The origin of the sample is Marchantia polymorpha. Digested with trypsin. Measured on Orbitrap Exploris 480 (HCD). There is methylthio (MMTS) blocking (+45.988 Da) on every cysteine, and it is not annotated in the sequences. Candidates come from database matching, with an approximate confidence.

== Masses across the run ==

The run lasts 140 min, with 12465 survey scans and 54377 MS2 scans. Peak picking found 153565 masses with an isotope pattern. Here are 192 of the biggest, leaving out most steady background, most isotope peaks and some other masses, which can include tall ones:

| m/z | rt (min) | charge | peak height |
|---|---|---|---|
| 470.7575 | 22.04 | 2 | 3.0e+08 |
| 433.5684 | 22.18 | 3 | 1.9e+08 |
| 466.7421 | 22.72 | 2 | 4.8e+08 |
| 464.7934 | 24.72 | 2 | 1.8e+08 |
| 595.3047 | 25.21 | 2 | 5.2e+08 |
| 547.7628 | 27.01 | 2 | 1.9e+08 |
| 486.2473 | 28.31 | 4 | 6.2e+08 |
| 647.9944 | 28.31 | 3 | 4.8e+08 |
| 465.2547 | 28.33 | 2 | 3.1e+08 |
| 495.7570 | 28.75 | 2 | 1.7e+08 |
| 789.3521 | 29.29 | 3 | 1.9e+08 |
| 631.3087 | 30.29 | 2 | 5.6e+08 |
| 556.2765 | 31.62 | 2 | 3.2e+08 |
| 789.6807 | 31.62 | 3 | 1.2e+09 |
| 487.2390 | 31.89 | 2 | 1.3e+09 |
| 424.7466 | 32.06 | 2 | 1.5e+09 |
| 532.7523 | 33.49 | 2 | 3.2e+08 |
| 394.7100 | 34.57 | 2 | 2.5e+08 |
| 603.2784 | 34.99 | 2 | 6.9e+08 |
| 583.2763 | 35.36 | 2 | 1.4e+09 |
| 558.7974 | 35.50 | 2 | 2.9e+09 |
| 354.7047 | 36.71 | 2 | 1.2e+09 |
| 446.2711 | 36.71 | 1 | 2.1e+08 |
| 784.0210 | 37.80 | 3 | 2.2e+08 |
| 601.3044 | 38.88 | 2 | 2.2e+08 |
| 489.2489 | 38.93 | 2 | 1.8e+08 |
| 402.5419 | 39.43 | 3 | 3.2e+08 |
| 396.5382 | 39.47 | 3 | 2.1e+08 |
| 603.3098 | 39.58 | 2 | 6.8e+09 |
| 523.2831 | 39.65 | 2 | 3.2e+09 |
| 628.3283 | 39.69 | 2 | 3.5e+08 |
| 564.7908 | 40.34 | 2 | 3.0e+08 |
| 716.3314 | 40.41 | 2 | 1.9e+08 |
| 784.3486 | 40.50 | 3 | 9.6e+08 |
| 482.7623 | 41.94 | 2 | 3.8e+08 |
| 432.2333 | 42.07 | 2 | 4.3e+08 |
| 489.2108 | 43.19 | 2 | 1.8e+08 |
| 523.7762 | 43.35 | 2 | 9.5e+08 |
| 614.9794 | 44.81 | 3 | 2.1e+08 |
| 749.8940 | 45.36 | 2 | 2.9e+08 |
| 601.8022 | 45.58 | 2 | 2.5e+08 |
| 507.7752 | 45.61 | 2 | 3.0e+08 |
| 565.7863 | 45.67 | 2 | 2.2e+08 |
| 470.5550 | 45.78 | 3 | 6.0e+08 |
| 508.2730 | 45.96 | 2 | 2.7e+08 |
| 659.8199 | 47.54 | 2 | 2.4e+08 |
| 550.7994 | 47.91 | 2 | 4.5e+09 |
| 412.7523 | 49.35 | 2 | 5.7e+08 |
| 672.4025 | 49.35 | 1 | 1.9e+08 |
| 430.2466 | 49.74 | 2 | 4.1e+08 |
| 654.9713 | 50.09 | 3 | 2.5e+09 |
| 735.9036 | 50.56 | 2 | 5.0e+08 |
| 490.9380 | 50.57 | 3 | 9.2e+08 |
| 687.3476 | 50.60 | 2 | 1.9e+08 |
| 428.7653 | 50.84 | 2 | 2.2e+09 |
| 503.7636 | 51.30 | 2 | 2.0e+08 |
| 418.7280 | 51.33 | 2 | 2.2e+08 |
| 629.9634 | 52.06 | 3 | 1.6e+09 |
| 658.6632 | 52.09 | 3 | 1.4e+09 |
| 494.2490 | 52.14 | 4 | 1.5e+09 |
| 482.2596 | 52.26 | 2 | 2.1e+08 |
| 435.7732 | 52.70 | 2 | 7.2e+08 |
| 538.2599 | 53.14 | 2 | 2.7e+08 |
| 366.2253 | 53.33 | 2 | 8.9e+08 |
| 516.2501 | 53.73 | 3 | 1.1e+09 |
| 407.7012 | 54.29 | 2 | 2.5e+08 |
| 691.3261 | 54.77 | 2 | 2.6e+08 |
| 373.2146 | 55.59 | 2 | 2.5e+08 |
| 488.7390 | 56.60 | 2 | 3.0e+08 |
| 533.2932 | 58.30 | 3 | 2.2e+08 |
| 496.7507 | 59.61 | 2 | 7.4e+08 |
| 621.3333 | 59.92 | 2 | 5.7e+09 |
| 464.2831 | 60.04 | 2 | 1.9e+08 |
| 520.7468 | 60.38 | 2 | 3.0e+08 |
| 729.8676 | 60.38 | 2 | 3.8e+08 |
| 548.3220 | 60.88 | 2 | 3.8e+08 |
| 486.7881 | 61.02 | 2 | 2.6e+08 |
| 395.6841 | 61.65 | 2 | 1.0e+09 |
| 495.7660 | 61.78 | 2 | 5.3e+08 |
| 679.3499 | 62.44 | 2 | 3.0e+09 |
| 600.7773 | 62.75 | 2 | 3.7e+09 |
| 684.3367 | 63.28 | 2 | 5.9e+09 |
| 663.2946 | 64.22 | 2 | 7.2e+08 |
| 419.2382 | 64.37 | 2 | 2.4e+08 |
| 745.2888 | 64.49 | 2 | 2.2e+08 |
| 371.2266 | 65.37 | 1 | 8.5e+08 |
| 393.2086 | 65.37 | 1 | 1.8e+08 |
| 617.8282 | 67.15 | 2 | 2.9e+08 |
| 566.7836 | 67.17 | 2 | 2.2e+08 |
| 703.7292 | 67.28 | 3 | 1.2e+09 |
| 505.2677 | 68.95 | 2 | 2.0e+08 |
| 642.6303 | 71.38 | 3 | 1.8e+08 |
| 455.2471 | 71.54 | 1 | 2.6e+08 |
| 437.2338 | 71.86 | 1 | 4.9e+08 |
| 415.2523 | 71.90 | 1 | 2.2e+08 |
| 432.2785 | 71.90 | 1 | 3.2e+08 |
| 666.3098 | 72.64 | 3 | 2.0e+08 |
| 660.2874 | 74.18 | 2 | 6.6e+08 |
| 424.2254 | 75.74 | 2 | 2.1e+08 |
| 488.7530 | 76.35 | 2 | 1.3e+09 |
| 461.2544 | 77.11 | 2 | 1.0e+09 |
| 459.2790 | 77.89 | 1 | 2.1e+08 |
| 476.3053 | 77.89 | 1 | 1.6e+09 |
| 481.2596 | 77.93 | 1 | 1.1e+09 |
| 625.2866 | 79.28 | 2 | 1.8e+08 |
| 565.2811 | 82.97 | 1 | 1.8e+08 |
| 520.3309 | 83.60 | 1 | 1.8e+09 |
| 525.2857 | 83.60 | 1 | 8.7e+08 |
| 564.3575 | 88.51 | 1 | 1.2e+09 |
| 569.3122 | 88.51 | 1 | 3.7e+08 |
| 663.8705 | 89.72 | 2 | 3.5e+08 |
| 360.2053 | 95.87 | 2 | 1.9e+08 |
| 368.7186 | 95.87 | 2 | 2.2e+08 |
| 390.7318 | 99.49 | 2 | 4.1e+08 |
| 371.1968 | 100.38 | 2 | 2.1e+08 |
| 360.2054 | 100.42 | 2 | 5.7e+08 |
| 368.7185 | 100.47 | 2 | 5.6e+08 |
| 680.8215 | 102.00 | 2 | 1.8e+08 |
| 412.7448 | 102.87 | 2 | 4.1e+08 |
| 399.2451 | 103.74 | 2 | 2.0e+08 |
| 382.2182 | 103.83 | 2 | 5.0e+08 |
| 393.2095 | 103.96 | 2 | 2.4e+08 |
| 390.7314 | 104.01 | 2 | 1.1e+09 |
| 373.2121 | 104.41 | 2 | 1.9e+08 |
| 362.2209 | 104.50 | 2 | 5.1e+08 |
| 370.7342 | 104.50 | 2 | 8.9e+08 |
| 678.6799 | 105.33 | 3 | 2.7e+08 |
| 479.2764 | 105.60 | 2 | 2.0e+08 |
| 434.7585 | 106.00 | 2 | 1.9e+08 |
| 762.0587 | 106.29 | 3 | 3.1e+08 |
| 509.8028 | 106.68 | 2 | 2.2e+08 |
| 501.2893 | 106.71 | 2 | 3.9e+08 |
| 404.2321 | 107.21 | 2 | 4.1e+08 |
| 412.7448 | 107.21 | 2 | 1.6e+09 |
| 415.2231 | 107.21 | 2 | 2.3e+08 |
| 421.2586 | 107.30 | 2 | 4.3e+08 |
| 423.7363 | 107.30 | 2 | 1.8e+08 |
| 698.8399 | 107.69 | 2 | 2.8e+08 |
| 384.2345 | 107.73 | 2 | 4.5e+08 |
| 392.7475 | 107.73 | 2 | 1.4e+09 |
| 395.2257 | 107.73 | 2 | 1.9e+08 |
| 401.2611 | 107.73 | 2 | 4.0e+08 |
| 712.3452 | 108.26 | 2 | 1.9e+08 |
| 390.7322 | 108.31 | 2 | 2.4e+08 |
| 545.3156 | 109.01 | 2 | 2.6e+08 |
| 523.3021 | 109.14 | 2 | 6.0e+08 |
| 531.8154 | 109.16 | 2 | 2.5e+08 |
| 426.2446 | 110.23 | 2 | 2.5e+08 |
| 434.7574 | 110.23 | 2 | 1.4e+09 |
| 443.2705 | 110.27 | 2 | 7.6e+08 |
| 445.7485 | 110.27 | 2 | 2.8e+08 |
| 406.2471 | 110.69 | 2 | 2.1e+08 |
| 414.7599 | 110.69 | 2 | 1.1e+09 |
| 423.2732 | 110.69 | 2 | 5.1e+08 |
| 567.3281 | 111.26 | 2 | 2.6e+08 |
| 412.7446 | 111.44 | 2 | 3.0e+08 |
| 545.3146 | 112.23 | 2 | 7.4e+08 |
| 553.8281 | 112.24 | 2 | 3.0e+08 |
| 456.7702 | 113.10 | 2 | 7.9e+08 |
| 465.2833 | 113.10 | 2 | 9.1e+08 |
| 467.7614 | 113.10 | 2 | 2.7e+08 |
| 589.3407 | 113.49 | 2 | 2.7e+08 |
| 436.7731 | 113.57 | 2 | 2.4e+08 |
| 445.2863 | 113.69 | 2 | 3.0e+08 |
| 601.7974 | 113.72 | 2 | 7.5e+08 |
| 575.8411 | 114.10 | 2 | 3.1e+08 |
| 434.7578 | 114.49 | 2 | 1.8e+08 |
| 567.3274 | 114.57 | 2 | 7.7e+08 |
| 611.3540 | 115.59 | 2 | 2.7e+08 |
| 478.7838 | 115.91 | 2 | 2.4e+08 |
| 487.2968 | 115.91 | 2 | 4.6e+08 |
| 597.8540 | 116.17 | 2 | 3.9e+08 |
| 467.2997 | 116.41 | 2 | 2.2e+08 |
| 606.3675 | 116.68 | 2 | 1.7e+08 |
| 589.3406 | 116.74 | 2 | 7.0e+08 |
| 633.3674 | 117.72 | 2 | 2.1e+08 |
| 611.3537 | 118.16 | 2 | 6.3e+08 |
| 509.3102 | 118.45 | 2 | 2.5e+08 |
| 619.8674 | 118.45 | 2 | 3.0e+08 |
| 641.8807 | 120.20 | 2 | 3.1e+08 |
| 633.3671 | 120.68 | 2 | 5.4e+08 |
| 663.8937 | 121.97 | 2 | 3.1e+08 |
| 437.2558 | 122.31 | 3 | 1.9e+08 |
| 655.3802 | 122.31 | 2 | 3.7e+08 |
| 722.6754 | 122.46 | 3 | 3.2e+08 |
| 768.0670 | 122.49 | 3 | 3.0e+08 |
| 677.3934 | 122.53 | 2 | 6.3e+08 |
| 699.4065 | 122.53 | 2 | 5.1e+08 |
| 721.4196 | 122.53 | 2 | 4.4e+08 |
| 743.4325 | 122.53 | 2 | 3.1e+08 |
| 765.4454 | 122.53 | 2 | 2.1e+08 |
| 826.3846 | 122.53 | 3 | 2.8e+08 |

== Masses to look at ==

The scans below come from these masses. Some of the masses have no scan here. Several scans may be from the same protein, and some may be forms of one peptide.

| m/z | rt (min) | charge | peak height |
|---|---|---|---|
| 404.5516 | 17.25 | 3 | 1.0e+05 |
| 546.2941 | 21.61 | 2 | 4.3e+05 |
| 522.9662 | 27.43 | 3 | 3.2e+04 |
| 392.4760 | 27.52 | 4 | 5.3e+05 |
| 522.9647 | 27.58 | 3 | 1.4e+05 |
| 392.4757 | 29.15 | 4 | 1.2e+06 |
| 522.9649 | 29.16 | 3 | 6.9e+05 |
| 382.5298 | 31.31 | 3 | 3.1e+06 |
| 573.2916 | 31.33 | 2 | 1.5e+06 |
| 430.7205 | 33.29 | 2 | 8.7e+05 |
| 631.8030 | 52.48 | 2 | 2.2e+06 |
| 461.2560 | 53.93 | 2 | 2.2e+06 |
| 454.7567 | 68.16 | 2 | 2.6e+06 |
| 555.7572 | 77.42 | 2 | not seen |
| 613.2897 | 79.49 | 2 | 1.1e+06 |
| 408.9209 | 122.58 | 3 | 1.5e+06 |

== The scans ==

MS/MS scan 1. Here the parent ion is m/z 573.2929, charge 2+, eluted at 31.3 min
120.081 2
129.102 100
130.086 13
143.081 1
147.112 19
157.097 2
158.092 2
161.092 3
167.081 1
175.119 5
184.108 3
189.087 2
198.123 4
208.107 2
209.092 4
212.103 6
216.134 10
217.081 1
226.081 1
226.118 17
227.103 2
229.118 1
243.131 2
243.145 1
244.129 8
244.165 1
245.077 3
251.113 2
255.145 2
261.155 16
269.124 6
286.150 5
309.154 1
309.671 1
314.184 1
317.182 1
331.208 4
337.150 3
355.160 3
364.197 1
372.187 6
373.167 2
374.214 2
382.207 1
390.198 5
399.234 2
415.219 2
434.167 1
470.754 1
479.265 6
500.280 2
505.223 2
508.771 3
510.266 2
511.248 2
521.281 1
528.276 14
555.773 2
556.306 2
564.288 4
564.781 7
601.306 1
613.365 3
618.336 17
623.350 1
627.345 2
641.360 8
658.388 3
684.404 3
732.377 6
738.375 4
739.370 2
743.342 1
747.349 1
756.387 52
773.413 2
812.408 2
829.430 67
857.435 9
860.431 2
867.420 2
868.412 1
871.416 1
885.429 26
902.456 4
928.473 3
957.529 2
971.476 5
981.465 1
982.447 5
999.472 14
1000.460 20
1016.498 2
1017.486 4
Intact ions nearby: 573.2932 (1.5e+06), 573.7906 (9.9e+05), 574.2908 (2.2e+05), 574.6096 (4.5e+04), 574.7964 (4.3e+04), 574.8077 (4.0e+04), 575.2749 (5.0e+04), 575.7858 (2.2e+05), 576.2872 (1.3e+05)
Peptide call: ERIELDENK
Assignment confidence: firm, 99%
Protein: U3 small nucleolar ribonucleoprotein protein MPP10 (MARPO_0077s0037, A0A2R6WLH2)
Peak labels:
ion	m/z
y1-H2O	129.10
y1-NH3	130.09
y1	147.11
y2-H2O	243.15
y2-NH3	244.13
y2	261.16
b2-NH3	269.12
b2	286.15
y3-H2O	372.19
y3-NH3	373.17
b3-NH3	382.21
y3	390.20
b3	399.23
a4	500.28
y4	505.22
y8++	508.77
b4-H2O	510.27
b4-NH3	511.25
b4	528.28
prec-H2O++	564.29
prec-NH3++	564.78
a5	613.37
b5-H2O	623.35
b5	641.36
b6-H2O	738.38
y6	747.35
b6	756.39
a7	857.44
y7	860.43
b7-H2O	867.42
b7	885.43
a8	971.48
b8-H2O	981.47
b8-NH3	982.45
b8	999.47

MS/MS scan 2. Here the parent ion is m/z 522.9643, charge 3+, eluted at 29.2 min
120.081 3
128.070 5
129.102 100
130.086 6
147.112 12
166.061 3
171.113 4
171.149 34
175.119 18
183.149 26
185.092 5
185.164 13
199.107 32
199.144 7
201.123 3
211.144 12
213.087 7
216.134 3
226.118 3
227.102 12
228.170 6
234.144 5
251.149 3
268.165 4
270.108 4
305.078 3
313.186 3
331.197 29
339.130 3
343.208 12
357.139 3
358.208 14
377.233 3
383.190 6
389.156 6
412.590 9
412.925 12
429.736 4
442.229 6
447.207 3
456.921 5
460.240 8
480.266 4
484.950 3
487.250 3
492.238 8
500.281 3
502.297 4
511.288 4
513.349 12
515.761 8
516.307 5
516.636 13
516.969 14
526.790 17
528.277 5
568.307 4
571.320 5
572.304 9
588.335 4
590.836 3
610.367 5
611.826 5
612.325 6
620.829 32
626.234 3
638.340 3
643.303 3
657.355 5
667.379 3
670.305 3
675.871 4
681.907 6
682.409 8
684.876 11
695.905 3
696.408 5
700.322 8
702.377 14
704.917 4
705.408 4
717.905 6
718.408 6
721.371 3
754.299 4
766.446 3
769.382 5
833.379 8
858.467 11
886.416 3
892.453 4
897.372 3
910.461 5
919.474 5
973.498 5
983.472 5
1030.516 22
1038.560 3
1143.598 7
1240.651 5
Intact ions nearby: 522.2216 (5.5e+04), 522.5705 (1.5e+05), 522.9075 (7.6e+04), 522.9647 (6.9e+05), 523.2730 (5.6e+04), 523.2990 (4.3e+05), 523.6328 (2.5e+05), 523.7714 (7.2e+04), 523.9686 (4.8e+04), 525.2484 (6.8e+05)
Peptide call: VVKPLGN[Deamidated]GVNKEPSK
Assignment confidence: firm, 99%
Protein: U3 small nucleolar ribonucleoprotein protein MPP10 (MARPO_0077s0037, A0A2R6WLH2)
Peak labels:
ion	m/z
y1-H2O	129.10
y1-NH3	130.09
y1	147.11
a2	171.15
b2	199.14
y2-H2O	216.13
y2	234.14
int(PLG)	268.17
y3-H2O	313.19
y3	331.20
int(PLGN[Deamidated])	383.19
y8++	429.74
y4-H2O	442.23
y13+++	456.92
y4	460.24
y9++	487.25
y10++	515.76
y11++	572.30
y5	588.34
y12-H2O++	611.83
y12-H2O++ isotope	612.33
y12++	620.83
b13++	667.38
y13-H2O++	675.87
y13++	684.88
y6	702.38
b8	766.45
y8	858.47
y9	973.50
y10	1030.52
y11	1143.60
y12	1240.65

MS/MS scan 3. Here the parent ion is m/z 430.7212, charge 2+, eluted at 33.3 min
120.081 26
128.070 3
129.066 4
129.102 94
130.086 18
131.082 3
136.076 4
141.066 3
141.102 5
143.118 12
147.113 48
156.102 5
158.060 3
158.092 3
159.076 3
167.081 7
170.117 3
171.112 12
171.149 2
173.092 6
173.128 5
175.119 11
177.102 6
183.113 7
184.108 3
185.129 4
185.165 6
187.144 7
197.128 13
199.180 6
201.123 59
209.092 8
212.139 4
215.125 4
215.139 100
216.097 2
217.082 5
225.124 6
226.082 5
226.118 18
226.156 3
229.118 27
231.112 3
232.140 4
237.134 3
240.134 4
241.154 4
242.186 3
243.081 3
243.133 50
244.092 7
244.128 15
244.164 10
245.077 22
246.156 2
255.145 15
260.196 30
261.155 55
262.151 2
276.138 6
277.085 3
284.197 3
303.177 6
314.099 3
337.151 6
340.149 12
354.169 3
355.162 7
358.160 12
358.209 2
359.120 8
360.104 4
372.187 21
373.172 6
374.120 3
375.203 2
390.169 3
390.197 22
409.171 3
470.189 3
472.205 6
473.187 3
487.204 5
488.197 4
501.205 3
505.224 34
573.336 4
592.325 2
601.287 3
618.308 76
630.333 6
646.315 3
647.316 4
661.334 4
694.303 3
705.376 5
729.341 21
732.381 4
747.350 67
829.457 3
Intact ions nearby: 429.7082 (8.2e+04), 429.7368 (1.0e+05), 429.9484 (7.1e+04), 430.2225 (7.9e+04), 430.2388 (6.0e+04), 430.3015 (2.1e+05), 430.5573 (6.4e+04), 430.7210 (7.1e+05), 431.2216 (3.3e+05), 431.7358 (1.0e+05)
Relative to scan 1, the neutral mass is about 285.14 Da lighter. The peaks in common include that scan's y1, y2, y3, y4 and y6. Shifted by that mass: scan 1's b4 to 243.13 (b2 here).
Peptide call: IELDENK
Assignment confidence: firm, 98%
Protein: U3 small nucleolar ribonucleoprotein protein MPP10 (MARPO_0077s0037, A0A2R6WLH2)
Peak labels:
ion	m/z
y1-H2O	129.10
y1-NH3	130.09
y1	147.11
int(LD-CO)	201.12
a2	215.14
int(EN-CO)	216.10
int(DE-CO)	217.08
b2-H2O	225.12
int(EN-H2O)	226.08
int(LD)	229.12
b2	243.13
int(EN)	244.09
y2-NH3	244.13
int(DE)	245.08
y2	261.16
int(ELD-H2O)	340.15
int(ELD)	358.16
int(DEN)	359.12
y3-H2O	372.19
y3-NH3	373.17
y3	390.20
int(LDEN)	472.21
int(ELDE)	487.20
y4-NH3	488.20
y4	505.22
y5-NH3	601.29
y5	618.31
y6-H2O	729.34
y6	747.35

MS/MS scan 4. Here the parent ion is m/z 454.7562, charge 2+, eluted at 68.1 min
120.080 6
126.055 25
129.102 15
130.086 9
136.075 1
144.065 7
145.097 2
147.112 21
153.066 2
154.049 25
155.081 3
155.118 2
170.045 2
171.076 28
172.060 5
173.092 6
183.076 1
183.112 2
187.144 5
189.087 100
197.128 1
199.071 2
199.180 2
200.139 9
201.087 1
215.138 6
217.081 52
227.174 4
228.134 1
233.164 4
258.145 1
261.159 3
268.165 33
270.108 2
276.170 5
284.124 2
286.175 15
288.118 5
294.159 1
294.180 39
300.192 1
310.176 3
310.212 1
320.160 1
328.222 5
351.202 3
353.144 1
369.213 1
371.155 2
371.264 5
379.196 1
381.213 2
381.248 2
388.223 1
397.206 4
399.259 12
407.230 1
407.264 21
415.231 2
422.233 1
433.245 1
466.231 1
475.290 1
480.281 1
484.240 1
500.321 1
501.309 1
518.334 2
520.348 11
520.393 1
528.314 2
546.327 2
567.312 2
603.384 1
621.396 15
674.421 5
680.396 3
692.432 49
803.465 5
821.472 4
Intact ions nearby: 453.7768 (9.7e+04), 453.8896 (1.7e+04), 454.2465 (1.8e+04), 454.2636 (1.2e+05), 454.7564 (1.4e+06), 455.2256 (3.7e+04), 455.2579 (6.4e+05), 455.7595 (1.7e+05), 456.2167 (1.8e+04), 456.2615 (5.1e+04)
Peptide call: SEATLLFK
Assignment confidence: firm, 99%
Protein: U3 small nucleolar ribonucleoprotein protein MPP10 (MARPO_0077s0037, A0A2R6WLH2)
Peak labels:
ion	m/z
imm. F	120.08
y1-H2O	129.10
y1-NH3	130.09
int(AT-CO)	145.10
y1	147.11
int(AT-H2O)	155.08
int(AT)	173.09
int(EA-H2O)	183.08
int(TL-CO)	187.14
a2	189.09
int(TL-H2O)	197.13
b2-H2O	199.07
int(LL-CO)	199.18
int(EA)	201.09
int(TL)	215.14
b2	217.08
int(LL)	227.17
int(LF-CO)	233.16
int(LF)	261.16
int(ATL-H2O)	268.17
b3-H2O	270.11
y2-H2O	276.17
int(ATL)	286.18
b3	288.12
y2	294.18
int(TLL-H2O)	310.21
int(TLL)	328.22
b4-H2O	371.16
int(ATLL)	399.26
y3	407.26
int(TLLF)	475.29
b5-H2O	484.24
y4	520.35
y5-H2O	603.38
y5	621.40
y6-H2O	674.42
y6	692.43
y7-H2O	803.47
y7	821.47

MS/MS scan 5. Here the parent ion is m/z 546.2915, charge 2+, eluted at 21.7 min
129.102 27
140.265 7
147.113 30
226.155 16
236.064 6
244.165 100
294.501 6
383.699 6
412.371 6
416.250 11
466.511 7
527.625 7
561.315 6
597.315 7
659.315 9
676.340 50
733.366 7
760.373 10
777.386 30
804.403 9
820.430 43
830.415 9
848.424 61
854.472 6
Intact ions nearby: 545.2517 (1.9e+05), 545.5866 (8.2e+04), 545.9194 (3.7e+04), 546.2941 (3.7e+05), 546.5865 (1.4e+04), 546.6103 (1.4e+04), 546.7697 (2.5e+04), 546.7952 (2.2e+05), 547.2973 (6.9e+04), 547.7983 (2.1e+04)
Peptide call: RYVAADTAPK
Assignment confidence: good, 90%
Protein: U3 small nucleolar ribonucleoprotein protein MPP10 (MARPO_0077s0037, A0A2R6WLH2)
Peak labels:
ion	m/z
y1-H2O	129.10
y1	147.11
y2-H2O	226.16
y2	244.17
y4	416.25
b5	561.32
b6-NH3	659.32
b6	676.34
b7	777.39
a8	820.43
b8-H2O	830.42
b8	848.42

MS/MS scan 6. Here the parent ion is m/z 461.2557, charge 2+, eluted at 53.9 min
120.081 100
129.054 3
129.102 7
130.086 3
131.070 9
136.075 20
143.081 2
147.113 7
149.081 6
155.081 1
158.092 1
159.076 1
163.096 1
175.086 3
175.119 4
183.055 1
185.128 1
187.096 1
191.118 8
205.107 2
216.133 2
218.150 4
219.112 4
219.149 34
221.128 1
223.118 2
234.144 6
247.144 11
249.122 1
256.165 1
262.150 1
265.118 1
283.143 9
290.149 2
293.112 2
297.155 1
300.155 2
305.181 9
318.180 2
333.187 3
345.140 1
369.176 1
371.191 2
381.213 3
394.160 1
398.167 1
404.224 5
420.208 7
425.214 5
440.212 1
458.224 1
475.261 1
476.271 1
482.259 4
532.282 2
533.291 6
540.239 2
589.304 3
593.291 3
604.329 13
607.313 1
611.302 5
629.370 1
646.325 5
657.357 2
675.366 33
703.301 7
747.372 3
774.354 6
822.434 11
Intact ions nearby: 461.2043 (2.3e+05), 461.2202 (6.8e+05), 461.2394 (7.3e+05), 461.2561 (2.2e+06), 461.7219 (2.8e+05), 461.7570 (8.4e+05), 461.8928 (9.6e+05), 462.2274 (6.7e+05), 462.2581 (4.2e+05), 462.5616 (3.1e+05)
Peptide call: VFAALDSAK
Assignment confidence: firm, 99%
Protein: U3 small nucleolar ribonucleoprotein protein MPP10 (MARPO_0077s0037, A0A2R6WLH2)
Peak labels:
ion	m/z
imm. F	120.08
y1-H2O	129.10
y1-NH3	130.09
int(AA)	143.08
y1	147.11
int(SA)	159.08
int(AL)	185.13
int(FA-CO)	191.12
y2	218.15
int(FA)	219.11
a2	219.15
b2	247.14
int(AAL)	256.17
int(FAA)	290.15
int(ALD)	300.16
y3	305.18
b3	318.18
int(AALD)	371.19
y4	420.21
y5	533.29
y6	604.33
y7-H2O	657.36
y7	675.37
y8	822.43

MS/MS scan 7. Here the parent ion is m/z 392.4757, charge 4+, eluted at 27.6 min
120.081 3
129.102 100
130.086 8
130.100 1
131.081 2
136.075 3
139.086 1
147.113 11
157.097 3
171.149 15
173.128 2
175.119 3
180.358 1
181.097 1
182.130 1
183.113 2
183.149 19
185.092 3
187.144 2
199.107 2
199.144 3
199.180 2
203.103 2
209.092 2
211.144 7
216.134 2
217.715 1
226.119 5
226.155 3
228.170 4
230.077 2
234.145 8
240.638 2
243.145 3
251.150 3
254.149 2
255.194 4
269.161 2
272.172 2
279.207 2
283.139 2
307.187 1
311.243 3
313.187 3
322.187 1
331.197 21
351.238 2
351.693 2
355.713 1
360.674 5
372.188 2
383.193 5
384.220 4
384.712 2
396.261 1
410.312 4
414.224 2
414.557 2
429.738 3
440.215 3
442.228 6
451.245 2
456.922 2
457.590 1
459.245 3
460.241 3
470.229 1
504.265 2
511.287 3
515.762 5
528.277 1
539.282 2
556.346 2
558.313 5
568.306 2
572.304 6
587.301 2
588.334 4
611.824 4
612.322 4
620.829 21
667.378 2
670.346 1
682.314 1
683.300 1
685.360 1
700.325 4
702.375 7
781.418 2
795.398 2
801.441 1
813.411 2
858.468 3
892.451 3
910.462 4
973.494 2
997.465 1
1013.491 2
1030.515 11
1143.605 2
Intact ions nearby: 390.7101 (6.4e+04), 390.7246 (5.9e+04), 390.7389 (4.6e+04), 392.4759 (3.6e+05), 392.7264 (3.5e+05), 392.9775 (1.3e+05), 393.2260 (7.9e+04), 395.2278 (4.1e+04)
The same neutral mass as scan 2, at another charge, but 2 min earlier. The peaks in common include that scan's y8++, y9, y10, y10++, y11, y11++, y12++ and y13+++.
Peptide call: VVKPLGN[Deamidated]GVNKEPSK
Assignment confidence: firm, 98%
Protein: U3 small nucleolar ribonucleoprotein protein MPP10 (MARPO_0077s0037, A0A2R6WLH2)
Peak labels:
ion	m/z
y1-H2O	129.10
y1-NH3	130.09
y1	147.11
y3-H2O++	157.10
a2	171.15
b2	199.14
y2-H2O	216.13
int(GN[Deamidated]G)	230.08
y2	234.15
y3-H2O	313.19
y3	331.20
y6++	351.69
int(NKE)	372.19
int(PLGN[Deamidated])	383.19
int(KPLG)	396.26
y12+++	414.22
y12+++ isotope	414.56
y8++	429.74
int(PLGN[Deamidated]G)	440.22
y4-H2O	442.23
y13+++	456.92
y4	460.24
y10++	515.76
int(PLGN[Deamidated]GV)	539.28
y11++	572.30
y5	588.33
y12-H2O++	611.82
y12-NH3++	612.32
y12++	620.83
b13++	667.38
y6	702.38
y7	801.44
y8	858.47
y9	973.49
y10-NH3	1013.49
y10	1030.52
y11	1143.61

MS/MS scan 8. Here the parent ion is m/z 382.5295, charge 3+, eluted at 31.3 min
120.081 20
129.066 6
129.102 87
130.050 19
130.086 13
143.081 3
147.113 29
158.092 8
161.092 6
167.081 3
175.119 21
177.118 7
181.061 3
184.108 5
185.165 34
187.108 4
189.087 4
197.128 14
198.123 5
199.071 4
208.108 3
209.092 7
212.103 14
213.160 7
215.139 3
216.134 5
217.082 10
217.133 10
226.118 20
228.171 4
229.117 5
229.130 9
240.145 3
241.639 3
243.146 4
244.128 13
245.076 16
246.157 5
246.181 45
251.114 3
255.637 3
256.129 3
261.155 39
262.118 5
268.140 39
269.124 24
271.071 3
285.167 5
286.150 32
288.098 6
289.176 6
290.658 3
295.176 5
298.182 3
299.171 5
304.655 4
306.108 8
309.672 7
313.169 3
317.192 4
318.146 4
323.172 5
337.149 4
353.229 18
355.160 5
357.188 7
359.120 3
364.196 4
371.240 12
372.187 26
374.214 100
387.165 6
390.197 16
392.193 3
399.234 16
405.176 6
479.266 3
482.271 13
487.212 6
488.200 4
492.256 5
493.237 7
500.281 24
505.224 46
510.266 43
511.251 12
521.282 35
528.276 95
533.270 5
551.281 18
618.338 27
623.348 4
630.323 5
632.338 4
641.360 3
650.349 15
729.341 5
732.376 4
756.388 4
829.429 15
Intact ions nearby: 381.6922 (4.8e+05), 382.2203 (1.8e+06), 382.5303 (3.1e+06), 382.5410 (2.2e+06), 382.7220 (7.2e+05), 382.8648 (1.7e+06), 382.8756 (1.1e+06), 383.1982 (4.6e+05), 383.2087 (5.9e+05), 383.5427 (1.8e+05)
The same neutral mass as scan 1, in a different charge state and at about the same time. The peaks in common include that scan's b3, b4, b5, b6, y1, y2, y3 and y4.
Peptide call: ERIELDENK
Assignment confidence: firm, 99%
Protein: U3 small nucleolar ribonucleoprotein protein MPP10 (MARPO_0077s0037, A0A2R6WLH2)
Peak labels:
ion	m/z
y1-H2O	129.10
y1-NH3	130.09
y1	147.11
y2-H2O	243.15
y2-NH3	244.13
b4-H2O++	255.64
b4-NH3++	256.13
y2	261.16
b2-H2O	268.14
b2-NH3	269.12
b2	286.15
int(DEN)	359.12
a3	371.24
y3-H2O	372.19
y3	390.20
b3	399.23
y4-H2O	487.21
y4-NH3	488.20
a4	500.28
y4	505.22
b4-H2O	510.27
b4-NH3	511.25
b4	528.28
b5-H2O	623.35
b5	641.36
y6-H2O	729.34
b6	756.39

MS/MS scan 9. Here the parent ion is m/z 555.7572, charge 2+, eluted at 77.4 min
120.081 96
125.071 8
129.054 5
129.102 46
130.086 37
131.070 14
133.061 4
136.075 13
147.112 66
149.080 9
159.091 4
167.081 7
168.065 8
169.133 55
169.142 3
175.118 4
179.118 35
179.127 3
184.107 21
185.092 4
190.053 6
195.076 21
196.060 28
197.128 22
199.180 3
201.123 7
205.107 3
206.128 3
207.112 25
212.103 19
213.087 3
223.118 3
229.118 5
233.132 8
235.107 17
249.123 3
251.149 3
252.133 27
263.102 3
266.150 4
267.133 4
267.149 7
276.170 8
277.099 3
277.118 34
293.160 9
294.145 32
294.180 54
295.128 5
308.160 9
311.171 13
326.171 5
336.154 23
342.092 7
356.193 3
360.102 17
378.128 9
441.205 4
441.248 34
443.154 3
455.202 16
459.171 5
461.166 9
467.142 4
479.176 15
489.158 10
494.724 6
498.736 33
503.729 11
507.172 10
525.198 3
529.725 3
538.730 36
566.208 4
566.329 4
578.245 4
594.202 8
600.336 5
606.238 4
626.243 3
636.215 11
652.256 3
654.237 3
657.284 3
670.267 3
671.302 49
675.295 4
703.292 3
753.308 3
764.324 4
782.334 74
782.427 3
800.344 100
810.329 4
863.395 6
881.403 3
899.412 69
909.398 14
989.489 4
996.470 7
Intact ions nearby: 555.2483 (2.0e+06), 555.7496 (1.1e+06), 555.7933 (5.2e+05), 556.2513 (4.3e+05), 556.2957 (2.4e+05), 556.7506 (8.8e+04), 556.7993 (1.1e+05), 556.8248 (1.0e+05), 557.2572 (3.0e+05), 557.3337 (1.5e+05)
Peptide call: NPVEDDFFK
Assignment confidence: firm, 99%
Protein: U3 small nucleolar ribonucleoprotein protein MPP10 (MARPO_0077s0037, A0A2R6WLH2)
Peak labels:
ion	m/z
imm. F	120.08
y1-H2O	129.10
y1-NH3	130.09
y1	147.11
int(PV-CO)	169.13
a2	184.11
b2-NH3	195.08
int(PV)	197.13
int(VE-CO)	201.12
b2	212.10
int(VE)	229.12
int(DF-CO)	235.11
int(DF)	263.10
y2-H2O	276.17
b3-H2O	293.16
b3-NH3	294.15
y2	294.18
int(PVE-H2O)	308.16
b3	311.17
int(PVE)	326.17
y5++	336.15
int(EDD-H2O)	342.09
int(EDD)	360.10
int(DDF)	378.13
y7-H2O++	441.21
y3	441.25
int(VEDD)	459.17
y8++	498.74
int(EDDF)	507.17
int(DDFF)	525.20
b6-H2O	652.26
b6	670.27
y5	671.30
int(PVEDDF)	703.29
y6-H2O	782.33
y6	800.34
y7-H2O	881.40
y7	899.41
y8	996.47

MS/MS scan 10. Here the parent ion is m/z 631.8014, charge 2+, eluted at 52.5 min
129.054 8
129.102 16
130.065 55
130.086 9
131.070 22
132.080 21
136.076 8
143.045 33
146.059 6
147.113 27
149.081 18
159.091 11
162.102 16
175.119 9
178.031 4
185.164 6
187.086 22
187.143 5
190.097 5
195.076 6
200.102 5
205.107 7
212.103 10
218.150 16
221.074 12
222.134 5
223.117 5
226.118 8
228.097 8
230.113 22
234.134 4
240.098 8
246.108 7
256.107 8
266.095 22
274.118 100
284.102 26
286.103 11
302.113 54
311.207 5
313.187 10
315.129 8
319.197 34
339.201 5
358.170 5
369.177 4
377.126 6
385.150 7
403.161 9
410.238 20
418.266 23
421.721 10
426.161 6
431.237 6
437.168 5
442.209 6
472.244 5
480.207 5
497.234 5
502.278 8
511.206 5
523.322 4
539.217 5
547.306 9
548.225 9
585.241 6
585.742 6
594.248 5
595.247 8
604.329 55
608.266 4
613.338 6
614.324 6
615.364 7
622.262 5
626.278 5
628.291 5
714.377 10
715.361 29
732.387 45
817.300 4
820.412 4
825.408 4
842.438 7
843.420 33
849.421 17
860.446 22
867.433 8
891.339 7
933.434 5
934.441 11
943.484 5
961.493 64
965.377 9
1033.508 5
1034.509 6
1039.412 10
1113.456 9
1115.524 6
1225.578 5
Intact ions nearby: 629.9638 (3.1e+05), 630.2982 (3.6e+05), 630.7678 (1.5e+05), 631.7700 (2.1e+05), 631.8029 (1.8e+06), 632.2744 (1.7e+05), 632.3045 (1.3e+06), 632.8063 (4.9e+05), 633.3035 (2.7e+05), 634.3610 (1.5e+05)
Peptide call: DWTQQGEVTAK
Assignment confidence: firm, 99%
Protein: U3 small nucleolar ribonucleoprotein protein MPP10 (MARPO_0077s0037, A0A2R6WLH2)
Peak labels:
ion	m/z
y1-H2O	129.10
y1-NH3	130.09
y1	147.11
imm. W	159.09
int(TQ-H2O)	212.10
y2	218.15
int(TQ)	230.11
a2	274.12
b2-H2O	284.10
b2	302.11
int(QGE)	315.13
y3	319.20
int(TQQ)	358.17
b3-H2O	385.15
b3	403.16
y4	418.27
y8-H2O++	421.72
y9-H2O++	472.24
y5	547.31
y6	604.33
y7-H2O	714.38
y7-NH3	715.36
y7	732.39
y8-H2O	842.44
y8-NH3	843.42
y8	860.45
y9-H2O	943.48
y9	961.49

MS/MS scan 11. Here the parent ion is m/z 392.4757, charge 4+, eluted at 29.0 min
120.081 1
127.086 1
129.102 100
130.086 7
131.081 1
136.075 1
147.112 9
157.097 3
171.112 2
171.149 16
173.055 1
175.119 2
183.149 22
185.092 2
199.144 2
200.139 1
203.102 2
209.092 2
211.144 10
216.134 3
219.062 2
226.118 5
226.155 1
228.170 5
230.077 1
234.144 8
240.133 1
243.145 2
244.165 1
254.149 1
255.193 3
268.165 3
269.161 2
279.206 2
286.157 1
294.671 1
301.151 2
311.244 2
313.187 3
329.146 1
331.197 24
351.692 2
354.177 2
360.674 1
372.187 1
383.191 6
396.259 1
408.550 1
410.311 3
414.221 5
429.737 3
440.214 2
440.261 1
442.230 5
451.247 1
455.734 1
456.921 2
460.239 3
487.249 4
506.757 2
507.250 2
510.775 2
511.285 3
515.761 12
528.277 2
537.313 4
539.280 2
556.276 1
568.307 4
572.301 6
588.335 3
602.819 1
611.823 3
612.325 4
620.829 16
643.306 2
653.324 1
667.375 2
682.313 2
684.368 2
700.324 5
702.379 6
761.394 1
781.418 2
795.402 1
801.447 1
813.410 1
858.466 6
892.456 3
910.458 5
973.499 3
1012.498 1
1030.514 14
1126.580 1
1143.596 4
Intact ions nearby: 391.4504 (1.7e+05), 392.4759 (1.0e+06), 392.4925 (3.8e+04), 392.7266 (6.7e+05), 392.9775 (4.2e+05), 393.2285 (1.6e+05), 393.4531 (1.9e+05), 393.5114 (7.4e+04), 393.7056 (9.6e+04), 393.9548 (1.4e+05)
Same precursor as scan 7. Shared peaks include that scan's y9, y10, y10++, y11, y11++, y12++, y12+++ and y13+++.
Peptide call: VVKPLGN[Deamidated]GVNKEPSK
Assignment confidence: firm, 99%
Protein: U3 small nucleolar ribonucleoprotein protein MPP10 (MARPO_0077s0037, A0A2R6WLH2)
Peak labels:
ion	m/z
y1-H2O	129.10
y1-NH3	130.09
y1	147.11
y3-H2O++	157.10
int(LG)	171.11
a2	171.15
int(GN[Deamidated])	173.06
int(PL-CO)	183.15
int(PS)	185.09
b2	199.14
int(PL)	211.14
y2-H2O	216.13
int(KP)	226.16
int(VK)	228.17
int(GN[Deamidated]G)	230.08
y2	234.14
int(NK)	243.15
int(PLG)	268.17
y5-NH3++	286.16
y5++	294.67
y3-H2O	313.19
int(GN[Deamidated]GV)	329.15
y3	331.20
y6++	351.69
int(NKE-H2O)	354.18
int(NKE)	372.19
int(PLGN[Deamidated])	383.19
int(KPLG)	396.26
y12+++	414.22
y8++	429.74
int(PLGN[Deamidated]G)	440.21
y4-H2O	442.23
y13+++	456.92
y4	460.24
y9++	487.25
y10-H2O++	506.76
y10-NH3++	507.25
y10++	515.76
int(PLGN[Deamidated]GV)	539.28
y11++	572.30
y5	588.34
y12-H2O++	611.82
y12-H2O++ isotope	612.33
y12++	620.83
b13++	667.38
y6-H2O	684.37
y6	702.38
y7	801.45
y8	858.47
y9	973.50
y10-H2O	1012.50
y10	1030.51
y11-NH3	1126.58
y11	1143.60

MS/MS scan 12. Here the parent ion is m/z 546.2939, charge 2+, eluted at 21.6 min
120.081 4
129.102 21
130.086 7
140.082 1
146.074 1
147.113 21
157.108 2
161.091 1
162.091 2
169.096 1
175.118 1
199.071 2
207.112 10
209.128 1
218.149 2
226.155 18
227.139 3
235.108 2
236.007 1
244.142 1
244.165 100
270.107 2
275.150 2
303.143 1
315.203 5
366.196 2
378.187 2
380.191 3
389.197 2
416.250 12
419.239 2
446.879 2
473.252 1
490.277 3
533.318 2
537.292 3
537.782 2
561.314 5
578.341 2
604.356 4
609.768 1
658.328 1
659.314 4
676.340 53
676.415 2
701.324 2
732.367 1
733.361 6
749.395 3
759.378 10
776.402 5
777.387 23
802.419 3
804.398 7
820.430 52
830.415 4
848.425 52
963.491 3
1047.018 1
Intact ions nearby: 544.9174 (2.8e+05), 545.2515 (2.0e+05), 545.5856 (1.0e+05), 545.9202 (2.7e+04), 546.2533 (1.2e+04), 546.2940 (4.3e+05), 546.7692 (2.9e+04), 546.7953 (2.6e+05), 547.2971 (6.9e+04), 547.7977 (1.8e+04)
Same precursor as scan 5 and at about the same time. Recurring here: that scan's b5, b6, b7, b8, y1, y2 and y4.
Peptide call: RYVAADTAPK
Assignment confidence: firm, 99%
Protein: U3 small nucleolar ribonucleoprotein protein MPP10 (MARPO_0077s0037, A0A2R6WLH2)
Peak labels:
ion	m/z
y1-H2O	129.10
y1-NH3	130.09
y1	147.11
int(AP)	169.10
y2-H2O	226.16
y2-NH3	227.14
y2	244.17
b2-NH3	303.14
y3	315.20
b7-H2O++	380.19
b7++	389.20
y4	416.25
b3	419.24
b4	490.28
a5	533.32
prec-H2O++	537.29
prec-NH3++	537.78
b5	561.31
b6-H2O	658.33
b6-NH3	659.31
b6	676.34
a7	749.40
b7-H2O	759.38
b7	777.39
a8	820.43
b8-H2O	830.42
b8	848.43

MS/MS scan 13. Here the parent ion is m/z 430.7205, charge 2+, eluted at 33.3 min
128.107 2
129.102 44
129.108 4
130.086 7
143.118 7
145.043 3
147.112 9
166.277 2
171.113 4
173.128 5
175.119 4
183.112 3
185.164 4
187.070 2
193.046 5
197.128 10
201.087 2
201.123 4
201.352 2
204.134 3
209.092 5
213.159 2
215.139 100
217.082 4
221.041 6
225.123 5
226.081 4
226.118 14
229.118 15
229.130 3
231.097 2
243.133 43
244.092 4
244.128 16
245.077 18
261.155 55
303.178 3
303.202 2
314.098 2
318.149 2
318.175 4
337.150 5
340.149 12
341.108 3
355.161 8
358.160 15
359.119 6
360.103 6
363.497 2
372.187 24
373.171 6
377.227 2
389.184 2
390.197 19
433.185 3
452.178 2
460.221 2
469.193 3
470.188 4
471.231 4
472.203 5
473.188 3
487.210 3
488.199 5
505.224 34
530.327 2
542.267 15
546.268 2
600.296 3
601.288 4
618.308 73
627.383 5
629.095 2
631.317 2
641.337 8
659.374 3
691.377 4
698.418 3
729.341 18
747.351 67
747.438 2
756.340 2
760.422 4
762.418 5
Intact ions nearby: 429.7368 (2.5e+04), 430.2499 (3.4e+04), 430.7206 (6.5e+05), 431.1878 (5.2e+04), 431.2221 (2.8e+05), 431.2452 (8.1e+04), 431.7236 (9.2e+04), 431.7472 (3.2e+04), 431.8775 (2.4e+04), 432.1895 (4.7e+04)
Same precursor as scan 3 and at about the same time. The peaks in common include that scan's b2, y1, y2, y3, y4, y5 and y6.
Peptide call: IELDENK
Assignment confidence: firm, 98%
Protein: U3 small nucleolar ribonucleoprotein protein MPP10 (MARPO_0077s0037, A0A2R6WLH2)
Peak labels:
ion	m/z
y1-H2O	129.10
y1-NH3	130.09
y1	147.11
a2	215.14
int(DE-CO)	217.08
b2-H2O	225.12
int(EN-H2O)	226.08
int(LD)	229.12
b2	243.13
int(EN)	244.09
y2-NH3	244.13
int(DE)	245.08
y2	261.16
int(ELD-H2O)	340.15
int(DEN-H2O)	341.11
int(ELD)	358.16
int(DEN)	359.12
y3-H2O	372.19
y3-NH3	373.17
y3	390.20
int(LDEN)	472.20
y4-H2O	487.21
y4-NH3	488.20
y4	505.22
y5-NH3	601.29
y5	618.31
y6-H2O	729.34
y6	747.35
Looks chimeric with: VTEVLGGGK, 2+, precursor 430.25. Ions: b2 201.12, y2 204.13, y4 318.18, y6 530.33, y7 659.37, y8 760.42

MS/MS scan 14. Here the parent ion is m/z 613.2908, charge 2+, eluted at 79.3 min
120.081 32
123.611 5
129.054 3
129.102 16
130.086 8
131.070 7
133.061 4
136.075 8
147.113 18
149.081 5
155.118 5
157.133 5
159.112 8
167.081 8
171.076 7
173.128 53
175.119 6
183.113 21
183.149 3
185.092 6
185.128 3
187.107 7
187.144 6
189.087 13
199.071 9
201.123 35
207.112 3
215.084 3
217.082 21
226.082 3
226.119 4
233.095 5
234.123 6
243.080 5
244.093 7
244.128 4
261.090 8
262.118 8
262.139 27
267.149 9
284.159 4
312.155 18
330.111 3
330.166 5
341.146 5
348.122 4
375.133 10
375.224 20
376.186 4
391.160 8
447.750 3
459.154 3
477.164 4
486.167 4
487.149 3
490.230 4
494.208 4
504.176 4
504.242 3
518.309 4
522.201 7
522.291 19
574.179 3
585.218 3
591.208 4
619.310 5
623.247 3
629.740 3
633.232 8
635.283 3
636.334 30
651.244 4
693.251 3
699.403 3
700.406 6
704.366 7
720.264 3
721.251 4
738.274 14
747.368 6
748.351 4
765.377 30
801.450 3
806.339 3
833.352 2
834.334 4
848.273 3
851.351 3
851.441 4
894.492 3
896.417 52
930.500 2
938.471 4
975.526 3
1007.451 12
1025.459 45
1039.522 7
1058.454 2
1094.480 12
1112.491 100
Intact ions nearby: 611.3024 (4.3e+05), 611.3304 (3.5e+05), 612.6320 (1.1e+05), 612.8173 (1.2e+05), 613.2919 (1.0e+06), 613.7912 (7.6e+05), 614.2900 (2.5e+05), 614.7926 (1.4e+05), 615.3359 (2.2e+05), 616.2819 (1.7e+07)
Peptide call: ISEMENFLDK
Assignment confidence: firm, 99%
Protein: U3 small nucleolar ribonucleoprotein protein MPP10 (MARPO_0077s0037, A0A2R6WLH2)
Peak labels:
ion	m/z
imm. F	120.08
y1-H2O	129.10
y1-NH3	130.09
y1	147.11
a2	173.13
b2-H2O	183.11
int(SE-CO)	189.09
int(SE-H2O)	199.07
b2	201.12
int(SE)	217.08
int(EN-H2O)	226.08
int(EM-CO)	233.10
int(NF-CO)	234.12
int(EM-H2O)	243.08
int(EN)	244.09
y2-H2O	244.13
int(EM)	261.09
int(NF)	262.12
y2	262.14
b3-H2O	312.16
int(SEM-H2O)	330.11
b3	330.17
int(SEM)	348.12
int(MEN)	375.13
y3	375.22
int(FLD)	376.19
int(ENF)	391.16
int(SEME)	477.16
int(NFLD)	490.23
int(EMEN)	504.18
int(ENFL)	504.24
int(MENF)	522.20
y4	522.29
y5-NH3	619.31
y5	636.33
y6-H2O	747.37
y6-NH3	748.35
y6	765.38
b7-H2O	833.35
b7-NH3	834.33
b7	851.35
y7	896.42
y8-H2O	1007.45
y8	1025.46
y9-H2O	1094.48
y9	1112.49

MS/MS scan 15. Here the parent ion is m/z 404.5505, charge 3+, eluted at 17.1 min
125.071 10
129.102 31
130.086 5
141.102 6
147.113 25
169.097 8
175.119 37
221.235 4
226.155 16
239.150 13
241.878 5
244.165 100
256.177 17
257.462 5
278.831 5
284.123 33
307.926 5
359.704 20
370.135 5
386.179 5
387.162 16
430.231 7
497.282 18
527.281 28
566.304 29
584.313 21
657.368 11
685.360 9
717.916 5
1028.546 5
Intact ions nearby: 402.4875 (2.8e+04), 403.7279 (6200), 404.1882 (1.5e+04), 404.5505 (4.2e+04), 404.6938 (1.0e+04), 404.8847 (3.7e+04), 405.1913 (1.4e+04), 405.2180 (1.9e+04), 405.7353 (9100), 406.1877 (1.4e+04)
Peptide call: VRPSGSTPADPK
Assignment confidence: firm, 98%
Protein: U3 small nucleolar ribonucleoprotein protein MPP10 (MARPO_0077s0037, A0A2R6WLH2)
Peak labels:
ion	m/z
y1-H2O	129.10
y1-NH3	130.09
int(PA-CO)	141.10
y1	147.11
int(PA)	169.10
y2-H2O	226.16
b2-NH3	239.15
y2	244.17
b2	256.18
int(PAD)	284.12
y4	430.23
b5	497.28
y5	527.28
b6-H2O	566.30
b6	584.31
a7	657.37
b7	685.36

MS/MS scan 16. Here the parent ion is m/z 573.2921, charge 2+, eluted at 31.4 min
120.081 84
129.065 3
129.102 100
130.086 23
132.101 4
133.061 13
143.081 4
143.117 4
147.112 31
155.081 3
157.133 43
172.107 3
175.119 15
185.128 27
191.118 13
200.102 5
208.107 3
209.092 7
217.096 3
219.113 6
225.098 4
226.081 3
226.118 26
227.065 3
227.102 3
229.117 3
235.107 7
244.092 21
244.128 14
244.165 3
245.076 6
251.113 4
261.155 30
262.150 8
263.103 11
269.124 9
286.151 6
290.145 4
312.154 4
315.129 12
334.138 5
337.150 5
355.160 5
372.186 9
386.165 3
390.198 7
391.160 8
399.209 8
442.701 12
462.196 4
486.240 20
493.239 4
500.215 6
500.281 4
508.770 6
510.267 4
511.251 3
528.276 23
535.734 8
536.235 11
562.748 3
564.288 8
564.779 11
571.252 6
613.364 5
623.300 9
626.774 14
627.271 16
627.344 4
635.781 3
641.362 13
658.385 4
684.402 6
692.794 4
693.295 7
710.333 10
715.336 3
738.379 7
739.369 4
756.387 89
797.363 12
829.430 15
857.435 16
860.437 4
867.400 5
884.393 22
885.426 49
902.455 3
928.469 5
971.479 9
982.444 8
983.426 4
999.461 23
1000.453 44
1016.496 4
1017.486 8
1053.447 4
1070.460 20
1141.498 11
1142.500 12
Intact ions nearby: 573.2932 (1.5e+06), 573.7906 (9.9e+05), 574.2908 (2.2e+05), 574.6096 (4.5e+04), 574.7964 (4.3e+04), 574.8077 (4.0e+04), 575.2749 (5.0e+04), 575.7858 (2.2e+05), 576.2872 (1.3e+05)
The same precursor as scan 1 and at about the same time. Recurring here: that scan's b6, b7, b8, y1, y2, y3, y7 and y8++.
Peptide call: ERIELDENK
Assignment confidence: firm, 99%
Protein: U3 small nucleolar ribonucleoprotein protein MPP10 (MARPO_0077s0037, A0A2R6WLH2)
Peak labels:
ion	m/z
y1-H2O	129.10
y1-NH3	130.09
y1	147.11
y2-NH3	244.13
y2	261.16
b2-NH3	269.12
b2	286.15
y3-H2O	372.19
y3	390.20
a4	500.28
y8++	508.77
b4-H2O	510.27
b4-NH3	511.25
b4	528.28
prec-H2O++	564.29
prec-NH3++	564.78
a5	613.36
b5	641.36
b6-H2O	738.38
b6	756.39
a7	857.44
y7	860.44
b7	885.43
a8	971.48
b8-NH3	982.44
b8	999.46

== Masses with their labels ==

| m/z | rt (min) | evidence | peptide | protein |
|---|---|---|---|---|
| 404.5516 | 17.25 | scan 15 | VRPSGSTPADPK | U3 small nucleolar ribonucleoprotein protein MPP10 (A0A2R6WLH2) |
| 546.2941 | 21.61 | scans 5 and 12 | RYVAADTAPK | U3 small nucleolar ribonucleoprotein protein MPP10 (A0A2R6WLH2) |
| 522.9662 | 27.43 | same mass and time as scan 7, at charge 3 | VVKPLGN[Deamidated]GVNKEPSK | U3 small nucleolar ribonucleoprotein protein MPP10 (A0A2R6WLH2) |
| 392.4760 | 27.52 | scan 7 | VVKPLGN[Deamidated]GVNKEPSK | U3 small nucleolar ribonucleoprotein protein MPP10 (A0A2R6WLH2) |
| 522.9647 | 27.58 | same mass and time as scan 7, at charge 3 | VVKPLGN[Deamidated]GVNKEPSK | U3 small nucleolar ribonucleoprotein protein MPP10 (A0A2R6WLH2) |
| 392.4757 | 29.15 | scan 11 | VVKPLGN[Deamidated]GVNKEPSK | U3 small nucleolar ribonucleoprotein protein MPP10 (A0A2R6WLH2) |
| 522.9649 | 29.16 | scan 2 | VVKPLGN[Deamidated]GVNKEPSK | U3 small nucleolar ribonucleoprotein protein MPP10 (A0A2R6WLH2) |
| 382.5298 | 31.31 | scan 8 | ERIELDENK | U3 small nucleolar ribonucleoprotein protein MPP10 (A0A2R6WLH2) |
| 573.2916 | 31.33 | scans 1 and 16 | ERIELDENK | U3 small nucleolar ribonucleoprotein protein MPP10 (A0A2R6WLH2) |
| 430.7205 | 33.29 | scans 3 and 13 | IELDENK | U3 small nucleolar ribonucleoprotein protein MPP10 (A0A2R6WLH2) |
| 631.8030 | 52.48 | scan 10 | DWTQQGEVTAK | U3 small nucleolar ribonucleoprotein protein MPP10 (A0A2R6WLH2) |
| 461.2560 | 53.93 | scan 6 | VFAALDSAK | U3 small nucleolar ribonucleoprotein protein MPP10 (A0A2R6WLH2) |
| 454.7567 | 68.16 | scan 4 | SEATLLFK | U3 small nucleolar ribonucleoprotein protein MPP10 (A0A2R6WLH2) |
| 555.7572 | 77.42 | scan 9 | NPVEDDFFK | U3 small nucleolar ribonucleoprotein protein MPP10 (A0A2R6WLH2) |
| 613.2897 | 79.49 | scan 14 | ISEMENFLDK | U3 small nucleolar ribonucleoprotein protein MPP10 (A0A2R6WLH2) |
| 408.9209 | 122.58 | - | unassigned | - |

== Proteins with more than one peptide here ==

- Scans 1, 2, 3, 4, 5, 6, 7, 8, 9, 10, 11, 12, 13, 14, 15 and 16: 10 peptides of U3 small nucleolar ribonucleoprotein protein MPP10 (MARPO_0077s0037, A0A2R6WLH2). These scans cover residues 4-18, 193-211, 343-353, 404-422, 454-461, 559-570 and 588-596 of its 619 residues.